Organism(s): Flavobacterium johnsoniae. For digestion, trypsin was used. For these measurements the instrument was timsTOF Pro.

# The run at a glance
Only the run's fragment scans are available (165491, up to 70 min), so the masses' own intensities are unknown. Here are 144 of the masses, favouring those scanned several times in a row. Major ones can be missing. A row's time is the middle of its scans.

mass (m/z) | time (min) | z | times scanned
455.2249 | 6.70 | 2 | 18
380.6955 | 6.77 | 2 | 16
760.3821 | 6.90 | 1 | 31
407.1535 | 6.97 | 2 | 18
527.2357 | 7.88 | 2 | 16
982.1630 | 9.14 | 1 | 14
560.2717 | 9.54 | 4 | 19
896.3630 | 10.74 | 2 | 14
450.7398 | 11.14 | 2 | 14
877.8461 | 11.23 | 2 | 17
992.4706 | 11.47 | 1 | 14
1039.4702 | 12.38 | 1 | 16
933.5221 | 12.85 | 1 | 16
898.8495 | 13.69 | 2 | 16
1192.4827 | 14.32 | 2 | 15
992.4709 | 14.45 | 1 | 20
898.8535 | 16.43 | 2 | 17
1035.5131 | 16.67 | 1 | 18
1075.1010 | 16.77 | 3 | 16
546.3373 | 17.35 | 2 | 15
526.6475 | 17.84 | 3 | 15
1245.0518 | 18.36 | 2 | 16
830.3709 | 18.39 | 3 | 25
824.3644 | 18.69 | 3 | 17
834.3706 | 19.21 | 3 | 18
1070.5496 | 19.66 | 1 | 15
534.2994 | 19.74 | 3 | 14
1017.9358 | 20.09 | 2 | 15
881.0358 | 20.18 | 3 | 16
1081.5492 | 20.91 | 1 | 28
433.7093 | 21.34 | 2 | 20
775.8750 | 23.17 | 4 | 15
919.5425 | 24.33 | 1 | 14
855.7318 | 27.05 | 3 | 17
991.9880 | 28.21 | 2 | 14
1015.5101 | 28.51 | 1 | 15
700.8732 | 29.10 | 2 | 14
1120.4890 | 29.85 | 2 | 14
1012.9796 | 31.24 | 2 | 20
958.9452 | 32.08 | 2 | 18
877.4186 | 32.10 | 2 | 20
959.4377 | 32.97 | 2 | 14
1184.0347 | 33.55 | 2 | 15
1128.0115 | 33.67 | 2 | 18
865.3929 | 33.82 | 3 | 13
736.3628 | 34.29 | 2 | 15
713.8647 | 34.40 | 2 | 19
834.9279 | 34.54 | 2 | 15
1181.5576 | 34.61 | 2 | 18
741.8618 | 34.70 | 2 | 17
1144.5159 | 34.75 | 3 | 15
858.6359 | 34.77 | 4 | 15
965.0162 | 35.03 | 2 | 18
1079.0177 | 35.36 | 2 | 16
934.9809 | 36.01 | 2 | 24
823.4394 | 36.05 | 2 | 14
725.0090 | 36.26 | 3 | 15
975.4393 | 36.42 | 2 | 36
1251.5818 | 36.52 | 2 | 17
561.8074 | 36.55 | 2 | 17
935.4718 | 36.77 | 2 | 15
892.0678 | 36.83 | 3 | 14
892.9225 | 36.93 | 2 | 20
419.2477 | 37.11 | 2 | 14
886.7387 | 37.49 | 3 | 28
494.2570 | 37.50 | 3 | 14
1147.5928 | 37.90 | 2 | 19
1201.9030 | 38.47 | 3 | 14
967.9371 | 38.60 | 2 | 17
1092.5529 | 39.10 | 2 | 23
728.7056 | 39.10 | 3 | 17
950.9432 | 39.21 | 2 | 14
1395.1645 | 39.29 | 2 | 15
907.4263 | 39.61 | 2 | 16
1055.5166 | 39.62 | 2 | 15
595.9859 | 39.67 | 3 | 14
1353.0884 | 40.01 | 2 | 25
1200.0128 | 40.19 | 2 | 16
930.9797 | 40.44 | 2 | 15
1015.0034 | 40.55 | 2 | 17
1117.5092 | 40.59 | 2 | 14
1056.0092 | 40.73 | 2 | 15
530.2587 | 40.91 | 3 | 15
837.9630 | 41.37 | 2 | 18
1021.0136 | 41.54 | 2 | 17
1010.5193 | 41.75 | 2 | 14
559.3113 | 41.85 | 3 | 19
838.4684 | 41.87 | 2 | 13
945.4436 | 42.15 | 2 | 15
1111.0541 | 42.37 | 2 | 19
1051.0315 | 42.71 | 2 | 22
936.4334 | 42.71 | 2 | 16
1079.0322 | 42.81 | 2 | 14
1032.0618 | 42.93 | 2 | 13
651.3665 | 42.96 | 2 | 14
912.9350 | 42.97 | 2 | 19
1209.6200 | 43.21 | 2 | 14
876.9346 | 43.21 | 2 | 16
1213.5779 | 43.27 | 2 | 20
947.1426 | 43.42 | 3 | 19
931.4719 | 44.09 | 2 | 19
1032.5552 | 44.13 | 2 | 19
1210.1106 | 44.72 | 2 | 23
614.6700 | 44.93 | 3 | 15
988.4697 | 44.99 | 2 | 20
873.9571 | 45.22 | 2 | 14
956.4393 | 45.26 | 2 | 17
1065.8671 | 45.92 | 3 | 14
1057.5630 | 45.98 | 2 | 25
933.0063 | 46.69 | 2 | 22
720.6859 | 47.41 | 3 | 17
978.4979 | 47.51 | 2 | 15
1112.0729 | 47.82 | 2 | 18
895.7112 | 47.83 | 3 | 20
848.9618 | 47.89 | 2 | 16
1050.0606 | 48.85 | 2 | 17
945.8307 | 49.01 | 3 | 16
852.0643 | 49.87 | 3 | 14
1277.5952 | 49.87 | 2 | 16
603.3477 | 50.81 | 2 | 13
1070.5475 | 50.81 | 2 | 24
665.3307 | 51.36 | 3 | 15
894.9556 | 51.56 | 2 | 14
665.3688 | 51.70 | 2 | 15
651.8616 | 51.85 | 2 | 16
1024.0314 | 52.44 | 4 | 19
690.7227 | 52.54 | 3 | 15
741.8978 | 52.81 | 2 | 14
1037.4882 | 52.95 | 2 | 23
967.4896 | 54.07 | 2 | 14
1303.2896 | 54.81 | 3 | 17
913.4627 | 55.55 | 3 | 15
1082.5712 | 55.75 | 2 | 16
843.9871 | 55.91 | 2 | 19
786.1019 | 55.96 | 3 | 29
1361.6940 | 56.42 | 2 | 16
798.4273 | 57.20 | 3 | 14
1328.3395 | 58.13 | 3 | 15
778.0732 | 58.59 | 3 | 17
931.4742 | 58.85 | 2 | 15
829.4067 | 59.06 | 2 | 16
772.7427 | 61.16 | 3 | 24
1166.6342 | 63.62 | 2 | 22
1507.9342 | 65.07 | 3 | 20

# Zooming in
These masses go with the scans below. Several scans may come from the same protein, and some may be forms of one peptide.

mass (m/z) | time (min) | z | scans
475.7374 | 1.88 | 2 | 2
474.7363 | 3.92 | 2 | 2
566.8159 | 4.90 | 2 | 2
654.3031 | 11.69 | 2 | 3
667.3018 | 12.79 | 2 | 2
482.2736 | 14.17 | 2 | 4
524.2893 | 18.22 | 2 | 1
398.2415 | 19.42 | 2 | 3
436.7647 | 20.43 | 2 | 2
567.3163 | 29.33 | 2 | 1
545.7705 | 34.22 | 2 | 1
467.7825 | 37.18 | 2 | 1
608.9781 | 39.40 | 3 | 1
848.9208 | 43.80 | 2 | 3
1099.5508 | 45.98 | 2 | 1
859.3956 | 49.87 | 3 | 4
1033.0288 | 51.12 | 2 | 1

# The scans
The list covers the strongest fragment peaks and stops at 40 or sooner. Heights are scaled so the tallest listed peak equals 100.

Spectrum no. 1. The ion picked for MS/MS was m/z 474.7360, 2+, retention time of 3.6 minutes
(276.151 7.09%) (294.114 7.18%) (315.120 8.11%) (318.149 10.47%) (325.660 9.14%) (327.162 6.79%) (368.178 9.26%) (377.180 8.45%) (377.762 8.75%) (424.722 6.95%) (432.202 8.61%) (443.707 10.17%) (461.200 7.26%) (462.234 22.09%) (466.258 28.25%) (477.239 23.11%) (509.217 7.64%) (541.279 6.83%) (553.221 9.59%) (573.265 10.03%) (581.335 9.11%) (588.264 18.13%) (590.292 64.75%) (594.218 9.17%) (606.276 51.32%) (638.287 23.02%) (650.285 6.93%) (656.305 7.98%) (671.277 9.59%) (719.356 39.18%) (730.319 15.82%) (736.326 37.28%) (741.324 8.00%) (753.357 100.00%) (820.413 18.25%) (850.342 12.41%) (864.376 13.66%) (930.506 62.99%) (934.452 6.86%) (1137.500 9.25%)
First choice: QTLENSEK
ID confidence: high, 99%
Close rivals: none
Protein: Replication restart protein PriA (priA, A0A1M5M929)
What each peak is: y5 606.276; y6 719.356; y4 477.239; y7 820.413; y5-H2O 588.264; b6-NH3 656.305; y2 276.151

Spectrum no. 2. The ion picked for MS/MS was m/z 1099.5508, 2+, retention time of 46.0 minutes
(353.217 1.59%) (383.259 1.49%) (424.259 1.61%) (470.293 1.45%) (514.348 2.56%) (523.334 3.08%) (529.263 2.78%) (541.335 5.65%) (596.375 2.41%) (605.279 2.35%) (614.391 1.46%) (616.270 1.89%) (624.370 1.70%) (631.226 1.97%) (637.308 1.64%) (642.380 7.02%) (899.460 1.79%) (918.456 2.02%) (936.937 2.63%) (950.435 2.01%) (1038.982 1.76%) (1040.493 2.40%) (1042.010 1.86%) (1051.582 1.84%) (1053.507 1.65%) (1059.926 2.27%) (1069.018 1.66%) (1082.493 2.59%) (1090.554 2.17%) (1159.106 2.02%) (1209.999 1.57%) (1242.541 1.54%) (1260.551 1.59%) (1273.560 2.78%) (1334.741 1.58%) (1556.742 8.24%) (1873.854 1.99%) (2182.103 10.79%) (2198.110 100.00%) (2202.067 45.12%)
First choice: VLLGSATPSIETYFNTQNDK
ID confidence: fairly high, 90%
Close rivals: none
Protein: Replication restart protein PriA (priA, A0A1M5M929)
What each peak is: y13 1556.742; b7 642.380; b6 541.335; b6-H2O 523.334; y17²⁺ 936.937; y5 605.279; precursor-H2O²⁺ 1090.554; b7-H2O 624.370; y10-NH3 1242.541; b4 383.259; b5 470.293

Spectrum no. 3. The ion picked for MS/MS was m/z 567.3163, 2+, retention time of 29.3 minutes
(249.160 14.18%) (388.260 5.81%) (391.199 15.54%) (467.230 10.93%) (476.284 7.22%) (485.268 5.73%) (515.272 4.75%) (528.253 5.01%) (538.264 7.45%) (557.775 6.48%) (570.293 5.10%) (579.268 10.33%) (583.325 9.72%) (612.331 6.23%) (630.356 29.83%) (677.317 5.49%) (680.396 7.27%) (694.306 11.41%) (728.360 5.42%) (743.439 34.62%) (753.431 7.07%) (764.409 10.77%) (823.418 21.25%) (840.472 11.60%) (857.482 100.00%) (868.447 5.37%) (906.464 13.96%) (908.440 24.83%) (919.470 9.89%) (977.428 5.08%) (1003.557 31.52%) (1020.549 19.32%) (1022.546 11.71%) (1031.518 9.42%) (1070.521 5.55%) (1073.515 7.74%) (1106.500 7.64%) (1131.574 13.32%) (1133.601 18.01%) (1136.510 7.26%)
First choice: LYNLQNLQK
ID confidence: high, 99%
Close rivals: none
Protein: B12 binding domain-containing protein (SAMN05444388_10338, A0A1M7E117)
What each peak is: y7 857.482; y6 743.439; y5 630.356; y8 1020.549; b3 391.199; a2 249.160; y7-NH3 840.472; y3 388.260; y4-NH3 485.268; b6-H2O 728.360

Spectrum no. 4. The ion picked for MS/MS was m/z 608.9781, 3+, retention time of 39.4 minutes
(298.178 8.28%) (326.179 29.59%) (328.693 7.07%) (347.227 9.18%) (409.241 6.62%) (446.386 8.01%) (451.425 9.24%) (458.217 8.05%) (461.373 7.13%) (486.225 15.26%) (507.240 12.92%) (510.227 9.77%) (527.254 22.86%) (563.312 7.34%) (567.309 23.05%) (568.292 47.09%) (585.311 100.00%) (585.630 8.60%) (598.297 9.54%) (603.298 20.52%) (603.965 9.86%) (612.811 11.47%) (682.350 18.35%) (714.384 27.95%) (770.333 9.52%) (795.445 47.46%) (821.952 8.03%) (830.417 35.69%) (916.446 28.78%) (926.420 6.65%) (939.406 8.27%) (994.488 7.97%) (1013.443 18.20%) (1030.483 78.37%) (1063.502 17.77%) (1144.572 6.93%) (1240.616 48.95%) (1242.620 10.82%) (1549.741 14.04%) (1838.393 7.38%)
First choice: KMPEVPLNSDFGYSIK
ID confidence: fairly high, 90%
Close rivals: none
Protein: Carboxypeptidase regulatory-like domain-containing protein (SAMN05444388_104406, A0A1M5N398)
What each peak is: b5 585.311; y9 1030.483; y11 1240.616; b7 795.445; y8 916.446; y6 714.384; y5 567.309; precursor-NH3³⁺ 603.298; b6 682.350; y9-NH3 1013.443; y9-NH3²⁺ 507.240; y3 347.227

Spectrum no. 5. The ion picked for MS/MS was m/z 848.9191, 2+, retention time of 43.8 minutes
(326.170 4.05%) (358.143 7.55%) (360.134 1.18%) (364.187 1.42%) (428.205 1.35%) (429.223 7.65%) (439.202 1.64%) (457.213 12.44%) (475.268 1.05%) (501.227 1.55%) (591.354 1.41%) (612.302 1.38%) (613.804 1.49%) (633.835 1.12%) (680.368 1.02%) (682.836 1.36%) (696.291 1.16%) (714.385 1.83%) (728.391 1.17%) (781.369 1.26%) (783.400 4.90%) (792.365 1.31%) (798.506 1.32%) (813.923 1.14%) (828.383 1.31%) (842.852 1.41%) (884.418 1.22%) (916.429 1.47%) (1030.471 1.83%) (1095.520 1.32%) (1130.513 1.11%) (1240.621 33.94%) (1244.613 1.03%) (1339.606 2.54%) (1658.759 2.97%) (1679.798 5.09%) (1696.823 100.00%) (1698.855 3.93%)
Relative to scan 4, this peptide measures about 128.09 Da lighter. Shared peaks include scan 4's y6, y8, y9 and y11. Shifted by that mass: scan 4's b5 to 457.213 (b4 here).
First choice: MPEVPLNSDFGYSIK
ID confidence: high, 99%
Close rivals: none
Protein: Carboxypeptidase regulatory-like domain-containing protein (SAMN05444388_104406, A0A1M5N398)
What each peak is: precursor 1696.823; y11 1240.621; b4 457.213; b3 358.143; y14²⁺ 783.400; PEV internal 326.170; y6 714.385; y9 1030.471; b4-H2O 439.202; y8 916.429; YSI internal 364.187; y11-NH3²⁺ 612.302; b10 1130.513

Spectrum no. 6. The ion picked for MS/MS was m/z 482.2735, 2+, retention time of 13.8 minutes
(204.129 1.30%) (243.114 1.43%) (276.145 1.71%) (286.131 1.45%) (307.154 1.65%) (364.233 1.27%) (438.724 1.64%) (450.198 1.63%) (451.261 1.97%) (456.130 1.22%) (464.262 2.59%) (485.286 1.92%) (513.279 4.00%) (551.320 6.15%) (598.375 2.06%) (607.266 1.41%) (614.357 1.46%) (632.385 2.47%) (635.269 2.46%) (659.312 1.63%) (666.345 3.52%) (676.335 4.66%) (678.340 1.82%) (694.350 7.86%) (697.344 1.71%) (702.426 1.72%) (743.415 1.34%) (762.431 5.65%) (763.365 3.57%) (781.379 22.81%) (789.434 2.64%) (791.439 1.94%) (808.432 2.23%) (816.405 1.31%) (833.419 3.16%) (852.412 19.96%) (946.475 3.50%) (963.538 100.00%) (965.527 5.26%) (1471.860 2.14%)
First choice: IRNEYIR
ID confidence: fairly high, 90%
Close rivals: none
Protein: Replication restart protein PriA (priA, A0A1M5M929)
What each peak is: precursor 963.538; y5 694.350; b5 676.335; b4 513.279; y6-NH3 833.419; b6 789.434; y3 451.261; b5-NH3 659.312

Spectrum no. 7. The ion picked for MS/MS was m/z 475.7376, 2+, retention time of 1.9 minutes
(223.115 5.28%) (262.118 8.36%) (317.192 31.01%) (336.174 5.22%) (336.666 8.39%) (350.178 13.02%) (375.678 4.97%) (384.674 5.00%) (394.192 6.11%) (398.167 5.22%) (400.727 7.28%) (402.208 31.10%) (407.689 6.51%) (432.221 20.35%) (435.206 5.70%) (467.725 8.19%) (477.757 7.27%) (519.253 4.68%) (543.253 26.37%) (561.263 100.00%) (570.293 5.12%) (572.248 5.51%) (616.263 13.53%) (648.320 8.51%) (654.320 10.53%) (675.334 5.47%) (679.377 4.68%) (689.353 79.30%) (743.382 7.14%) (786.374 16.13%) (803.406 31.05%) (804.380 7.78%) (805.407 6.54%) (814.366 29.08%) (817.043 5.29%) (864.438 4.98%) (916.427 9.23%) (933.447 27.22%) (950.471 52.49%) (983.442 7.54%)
First choice: FNKEDAAR
ID confidence: high, 99%
Close rivals: none
Protein: Carboxypeptidase regulatory-like domain-containing protein (SAMN05444388_104406, A0A1M5N398)
What each peak is: y5 561.263; y6 689.353; precursor 950.471; y7²⁺ 402.208; y7 803.406; y3 317.192; y5-H2O 543.253; y4 432.221; y7-NH3 786.374; b5-H2O 616.263; y6-NH3²⁺ 336.666; b2 262.118; y6-H2O²⁺ 336.174; b4 519.253

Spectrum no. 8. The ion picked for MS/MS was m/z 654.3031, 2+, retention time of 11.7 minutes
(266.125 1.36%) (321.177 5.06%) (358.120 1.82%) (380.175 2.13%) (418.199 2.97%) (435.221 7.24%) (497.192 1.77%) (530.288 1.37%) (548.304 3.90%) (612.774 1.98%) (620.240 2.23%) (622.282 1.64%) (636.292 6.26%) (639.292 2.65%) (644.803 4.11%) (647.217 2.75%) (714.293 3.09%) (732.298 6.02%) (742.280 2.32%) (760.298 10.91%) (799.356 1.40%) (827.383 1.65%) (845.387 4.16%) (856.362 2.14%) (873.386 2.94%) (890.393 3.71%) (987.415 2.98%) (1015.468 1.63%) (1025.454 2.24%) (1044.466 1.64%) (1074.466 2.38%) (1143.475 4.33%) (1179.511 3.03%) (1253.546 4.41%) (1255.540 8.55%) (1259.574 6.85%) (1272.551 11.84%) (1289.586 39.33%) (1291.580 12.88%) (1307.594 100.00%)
First choice: not identified

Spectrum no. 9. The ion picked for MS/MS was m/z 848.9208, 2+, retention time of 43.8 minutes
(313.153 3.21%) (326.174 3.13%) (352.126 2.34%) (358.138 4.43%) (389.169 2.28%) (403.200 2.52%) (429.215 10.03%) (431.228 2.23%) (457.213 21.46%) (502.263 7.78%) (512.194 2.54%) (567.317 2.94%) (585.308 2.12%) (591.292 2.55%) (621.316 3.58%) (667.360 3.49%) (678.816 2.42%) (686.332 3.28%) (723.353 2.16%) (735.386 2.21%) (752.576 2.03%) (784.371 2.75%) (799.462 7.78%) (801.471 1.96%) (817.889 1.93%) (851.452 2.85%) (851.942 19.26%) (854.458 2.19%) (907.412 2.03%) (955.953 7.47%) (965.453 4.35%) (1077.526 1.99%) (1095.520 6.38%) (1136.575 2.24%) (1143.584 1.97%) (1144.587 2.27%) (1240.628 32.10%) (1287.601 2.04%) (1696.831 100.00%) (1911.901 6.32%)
The same precursor as scan 5 and at about the same time. The peaks in common include scan 5's b3, b4 and y11.
First choice: MPEVPLNSDFGYSIK
ID confidence: fairly high, 90%
Close rivals: none
Protein: Carboxypeptidase regulatory-like domain-containing protein (SAMN05444388_104406, A0A1M5N398)
What each peak is: precursor 1696.831; y11 1240.628; b4 457.213; b3 358.138; b9-H2O 965.453; b6 667.360; PEV internal 326.174; y5 567.317; y10 isotope 1144.587; y10 1143.584

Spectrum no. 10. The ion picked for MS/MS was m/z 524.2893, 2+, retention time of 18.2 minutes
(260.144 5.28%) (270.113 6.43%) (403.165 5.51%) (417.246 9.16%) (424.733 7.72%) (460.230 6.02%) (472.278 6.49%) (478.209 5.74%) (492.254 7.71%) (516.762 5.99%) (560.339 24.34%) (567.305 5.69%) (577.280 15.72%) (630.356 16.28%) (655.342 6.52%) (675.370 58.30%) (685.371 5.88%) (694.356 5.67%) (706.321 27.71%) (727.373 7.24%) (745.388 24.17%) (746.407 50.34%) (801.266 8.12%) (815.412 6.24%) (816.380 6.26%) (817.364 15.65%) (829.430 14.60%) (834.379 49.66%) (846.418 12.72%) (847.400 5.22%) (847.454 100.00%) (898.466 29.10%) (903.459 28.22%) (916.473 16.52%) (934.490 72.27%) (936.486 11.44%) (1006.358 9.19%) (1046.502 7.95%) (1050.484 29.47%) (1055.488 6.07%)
First choice: ISTADAQTLK
ID confidence: fairly high, 95%
Close rivals: none
Protein: Carboxypeptidase regulatory-like domain-containing protein (SAMN05444388_104406, A0A1M5N398)
What each peak is: y8 847.454; y9 934.490; y6 675.370; y7 746.407; y5 560.339; y9-H2O 916.473; y4-NH3 472.278

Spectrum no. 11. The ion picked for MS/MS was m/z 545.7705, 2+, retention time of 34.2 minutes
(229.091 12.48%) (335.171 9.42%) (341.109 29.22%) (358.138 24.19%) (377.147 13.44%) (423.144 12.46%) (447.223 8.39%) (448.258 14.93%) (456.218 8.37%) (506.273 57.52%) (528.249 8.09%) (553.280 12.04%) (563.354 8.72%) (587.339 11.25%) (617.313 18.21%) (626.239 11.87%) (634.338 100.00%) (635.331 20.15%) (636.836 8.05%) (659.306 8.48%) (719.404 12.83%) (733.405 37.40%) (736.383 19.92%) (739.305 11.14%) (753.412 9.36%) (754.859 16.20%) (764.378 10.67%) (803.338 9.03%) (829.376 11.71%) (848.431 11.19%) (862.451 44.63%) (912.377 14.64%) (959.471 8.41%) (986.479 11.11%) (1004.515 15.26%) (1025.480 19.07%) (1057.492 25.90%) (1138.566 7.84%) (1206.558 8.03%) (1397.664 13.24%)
First choice: NNEVWLMGK
ID confidence: high, 99%
Close rivals: none
Protein: B12 binding domain-containing protein (SAMN05444388_10338, A0A1M7E117)
What each peak is: y5 634.338; y7 862.451; y6 733.405; b3-NH3 341.109; b3 358.138; y5-NH3 617.313; y4 448.258; b2 229.091; y3 335.171; y8-NH3 959.471

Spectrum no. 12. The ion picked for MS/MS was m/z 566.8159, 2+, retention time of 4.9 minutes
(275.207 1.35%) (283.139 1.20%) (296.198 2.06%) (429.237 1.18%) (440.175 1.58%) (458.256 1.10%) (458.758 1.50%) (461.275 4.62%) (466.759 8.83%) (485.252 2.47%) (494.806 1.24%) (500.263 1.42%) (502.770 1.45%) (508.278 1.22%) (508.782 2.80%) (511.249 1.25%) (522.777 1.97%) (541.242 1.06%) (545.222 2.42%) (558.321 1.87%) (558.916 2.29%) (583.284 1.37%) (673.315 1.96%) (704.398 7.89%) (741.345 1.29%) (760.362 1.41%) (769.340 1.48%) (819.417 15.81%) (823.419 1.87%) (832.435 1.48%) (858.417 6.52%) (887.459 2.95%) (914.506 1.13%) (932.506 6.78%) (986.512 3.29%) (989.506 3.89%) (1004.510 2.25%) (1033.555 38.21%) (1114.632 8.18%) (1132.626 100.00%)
First choice: VTIDKDGEKK
ID confidence: high, 99%
Close rivals: none
Protein: Carboxypeptidase regulatory-like domain-containing protein (SAMN05444388_104406, A0A1M5N398)
What each peak is: precursor 1132.626; y9 1033.555; y7 819.417; y8²⁺ 466.759; y6 704.398; y8 932.506; b8 858.417; y4 461.275; b9 986.512; b9-NH3²⁺ 485.252; b3-H2O 296.198; y2 275.207; y9-H2O²⁺ 508.278; b4 429.237; y8-H2O 914.506

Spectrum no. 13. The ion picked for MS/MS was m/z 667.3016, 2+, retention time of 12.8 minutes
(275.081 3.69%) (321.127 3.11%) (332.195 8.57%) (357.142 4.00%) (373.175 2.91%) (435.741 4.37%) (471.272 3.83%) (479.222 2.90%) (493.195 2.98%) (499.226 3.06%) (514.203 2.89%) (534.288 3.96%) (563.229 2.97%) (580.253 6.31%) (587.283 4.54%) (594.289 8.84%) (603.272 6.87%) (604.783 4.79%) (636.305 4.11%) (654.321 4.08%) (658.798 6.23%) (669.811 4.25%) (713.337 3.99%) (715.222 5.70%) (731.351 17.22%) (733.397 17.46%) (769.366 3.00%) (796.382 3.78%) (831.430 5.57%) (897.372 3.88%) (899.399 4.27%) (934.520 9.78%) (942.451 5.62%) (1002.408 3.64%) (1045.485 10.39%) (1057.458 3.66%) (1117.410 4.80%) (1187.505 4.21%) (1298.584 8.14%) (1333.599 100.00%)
First choice: C(cam)QSQVHFDNAK
ID confidence: high, 99%
Close rivals: none
Protein: Voltage-gated potassium channel (SAMN05444388_104126, A0A1M5MCC9)
What each peak is: precursor 1333.599; y6 731.351; y5 594.289; y3 332.195; precursor-NH3²⁺ 658.798; y10²⁺ 587.283; b10 1187.505; y6-H2O 713.337; b8 1002.408; b8-NH3²⁺ 493.195

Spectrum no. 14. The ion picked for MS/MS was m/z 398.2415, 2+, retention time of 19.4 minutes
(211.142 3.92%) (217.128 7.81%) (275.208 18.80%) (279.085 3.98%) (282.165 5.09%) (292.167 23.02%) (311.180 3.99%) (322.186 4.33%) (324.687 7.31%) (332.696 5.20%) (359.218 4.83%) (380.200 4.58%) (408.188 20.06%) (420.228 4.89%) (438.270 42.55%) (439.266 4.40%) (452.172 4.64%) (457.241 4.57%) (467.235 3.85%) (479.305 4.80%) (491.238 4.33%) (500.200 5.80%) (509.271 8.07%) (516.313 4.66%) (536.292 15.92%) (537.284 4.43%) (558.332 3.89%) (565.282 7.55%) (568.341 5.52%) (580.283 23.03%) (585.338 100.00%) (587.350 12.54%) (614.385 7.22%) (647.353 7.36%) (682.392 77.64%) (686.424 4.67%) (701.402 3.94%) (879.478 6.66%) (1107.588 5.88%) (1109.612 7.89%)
First choice: unidentified

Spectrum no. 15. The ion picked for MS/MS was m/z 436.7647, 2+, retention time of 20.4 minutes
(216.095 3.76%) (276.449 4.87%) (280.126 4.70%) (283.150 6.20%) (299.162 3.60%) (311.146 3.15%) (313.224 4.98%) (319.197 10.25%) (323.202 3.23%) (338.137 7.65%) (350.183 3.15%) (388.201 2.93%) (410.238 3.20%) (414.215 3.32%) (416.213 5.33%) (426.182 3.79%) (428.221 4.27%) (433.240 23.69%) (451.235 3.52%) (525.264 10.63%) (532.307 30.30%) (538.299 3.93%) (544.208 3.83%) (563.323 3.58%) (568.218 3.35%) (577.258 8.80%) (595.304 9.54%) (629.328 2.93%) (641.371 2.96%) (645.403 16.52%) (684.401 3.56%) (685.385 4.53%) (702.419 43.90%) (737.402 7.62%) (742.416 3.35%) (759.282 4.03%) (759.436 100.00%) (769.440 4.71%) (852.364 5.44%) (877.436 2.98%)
First choice: LGGLVNTAK
ID confidence: high, 99%
Close rivals: none
Protein: Carboxypeptidase regulatory-like domain-containing protein (SAMN05444388_104406, A0A1M5N398)
What each peak is: y8 759.436; y7 702.419; y5 532.307; y4 433.240; y6 645.403; y3 319.197; y4-NH3 416.213; y7-NH3 685.385; y7-H2O 684.401; y8-NH3 742.416; y6²⁺ 323.202

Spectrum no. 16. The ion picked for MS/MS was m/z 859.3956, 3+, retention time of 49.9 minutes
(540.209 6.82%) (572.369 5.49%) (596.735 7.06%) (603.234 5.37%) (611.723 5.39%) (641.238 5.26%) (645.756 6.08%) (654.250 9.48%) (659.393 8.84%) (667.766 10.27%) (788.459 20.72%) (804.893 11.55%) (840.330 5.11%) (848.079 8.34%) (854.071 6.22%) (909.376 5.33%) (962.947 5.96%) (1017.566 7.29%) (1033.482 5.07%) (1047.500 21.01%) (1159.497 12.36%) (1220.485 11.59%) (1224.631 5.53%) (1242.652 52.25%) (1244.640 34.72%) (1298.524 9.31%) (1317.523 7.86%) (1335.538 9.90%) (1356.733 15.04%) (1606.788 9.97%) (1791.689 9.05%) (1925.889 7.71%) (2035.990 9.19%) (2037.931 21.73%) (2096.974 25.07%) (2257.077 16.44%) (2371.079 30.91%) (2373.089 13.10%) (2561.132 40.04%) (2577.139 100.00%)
First choice: not identified

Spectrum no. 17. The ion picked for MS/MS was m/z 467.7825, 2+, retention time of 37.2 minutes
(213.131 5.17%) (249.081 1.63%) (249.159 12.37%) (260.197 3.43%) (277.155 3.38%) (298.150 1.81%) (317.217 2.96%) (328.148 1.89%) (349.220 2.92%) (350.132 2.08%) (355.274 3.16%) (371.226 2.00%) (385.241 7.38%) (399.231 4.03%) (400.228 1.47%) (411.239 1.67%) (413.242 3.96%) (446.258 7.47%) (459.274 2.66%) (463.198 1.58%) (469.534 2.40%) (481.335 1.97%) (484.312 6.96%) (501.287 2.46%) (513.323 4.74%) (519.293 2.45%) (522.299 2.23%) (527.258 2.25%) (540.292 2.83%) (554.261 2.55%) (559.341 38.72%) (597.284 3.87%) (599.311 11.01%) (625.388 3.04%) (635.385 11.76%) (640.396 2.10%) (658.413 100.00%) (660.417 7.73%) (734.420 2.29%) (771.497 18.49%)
First choice: YLVLEGIK
ID confidence: high, 99%
Close rivals: none
Protein: Lipoprotein (SAMN05444388_10833, A0A1M5R6I6)
What each peak is: y6 658.413; y5 559.341; y7 771.497; a2 249.159; y4 446.258; LEGI internal 413.242; y2 260.197; b2 277.155; y3 317.217; precursor-NH3²⁺ 459.274; y6-H2O 640.396

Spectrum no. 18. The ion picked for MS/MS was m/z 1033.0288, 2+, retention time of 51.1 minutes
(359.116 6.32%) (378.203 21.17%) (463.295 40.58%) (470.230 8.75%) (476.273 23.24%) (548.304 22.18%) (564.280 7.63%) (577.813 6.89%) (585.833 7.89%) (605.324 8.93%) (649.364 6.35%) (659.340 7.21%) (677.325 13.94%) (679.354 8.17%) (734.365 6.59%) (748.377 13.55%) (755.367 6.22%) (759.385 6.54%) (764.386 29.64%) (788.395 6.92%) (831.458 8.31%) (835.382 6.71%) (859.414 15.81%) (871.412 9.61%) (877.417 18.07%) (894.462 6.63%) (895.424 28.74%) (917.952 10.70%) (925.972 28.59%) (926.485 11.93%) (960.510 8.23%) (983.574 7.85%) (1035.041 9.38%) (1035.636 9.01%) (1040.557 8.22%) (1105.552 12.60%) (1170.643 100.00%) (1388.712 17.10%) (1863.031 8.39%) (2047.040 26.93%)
First choice: TIYLGESMPIENLQDLTK
ID confidence: high, 99%
Close rivals: none
Protein: B12 binding domain-containing protein (SAMN05444388_10338, A0A1M7E117)
What each peak is: y10 1170.643; b7 764.386; b8 895.424; y16²⁺ 925.972; y4 476.273; b5 548.304; b3 378.203; b8-H2O 877.417; y12 1388.712; b10 1105.552; y7 831.458; y8 960.510; y10²⁺ 585.833; b6-H2O 659.340; y13²⁺ 759.385

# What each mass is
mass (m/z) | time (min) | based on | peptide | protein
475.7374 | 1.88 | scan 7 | FNKEDAAR | Carboxypeptidase regulatory-like domain-containing protein (A0A1M5N398)
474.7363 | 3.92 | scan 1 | QTLENSEK | priA
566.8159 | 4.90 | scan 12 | VTIDKDGEKK | Carboxypeptidase regulatory-like domain-containing protein (A0A1M5N398)
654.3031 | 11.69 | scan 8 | not assigned | -
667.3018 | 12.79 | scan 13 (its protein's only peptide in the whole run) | C(cam)QSQVHFDNAK | Voltage-gated potassium channel (A0A1M5MCC9) (rests on one peptide)
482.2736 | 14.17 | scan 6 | IRNEYIR | priA
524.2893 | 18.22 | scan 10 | ISTADAQTLK | Carboxypeptidase regulatory-like domain-containing protein (A0A1M5N398)
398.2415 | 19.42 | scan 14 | not assigned | -
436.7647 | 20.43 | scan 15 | LGGLVNTAK | Carboxypeptidase regulatory-like domain-containing protein (A0A1M5N398)
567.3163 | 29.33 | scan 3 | LYNLQNLQK | B12 binding domain-containing protein (A0A1M7E117)
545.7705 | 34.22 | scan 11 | NNEVWLMGK | B12 binding domain-containing protein (A0A1M7E117)
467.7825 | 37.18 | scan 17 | YLVLEGIK | Lipoprotein (A0A1M5R6I6)
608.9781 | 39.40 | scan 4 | KMPEVPLNSDFGYSIK | Carboxypeptidase regulatory-like domain-containing protein (A0A1M5N398)
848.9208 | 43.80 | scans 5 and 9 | MPEVPLNSDFGYSIK | Carboxypeptidase regulatory-like domain-containing protein (A0A1M5N398)
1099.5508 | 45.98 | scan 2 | VLLGSATPSIETYFNTQNDK | priA
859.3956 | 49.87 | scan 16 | not assigned | -
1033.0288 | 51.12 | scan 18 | TIYLGESMPIENLQDLTK | B12 binding domain-containing protein (A0A1M7E117)

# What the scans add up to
- Scans 1, 2 and 6: 3 peptides of Replication restart protein PriA (priA, A0A1M5M929). These scans cover residues 370-377, 434-453 and 765-771 of its 815 residues.
- Scans 3, 11 and 18: 3 peptides of B12 binding domain-containing protein (SAMN05444388_10338, A0A1M7E117). These scans cover residues 46-54, 212-229 and 264-272 of its 299 residues.
- Scans 4, 5, 7, 9, 10, 12 and 15: 6 peptides of Carboxypeptidase regulatory-like domain-containing protein (SAMN05444388_104406, A0A1M5N398). These scans cover residues 101-110, 267-274, 297-305, 339-354 and 428-437 of its 444 residues.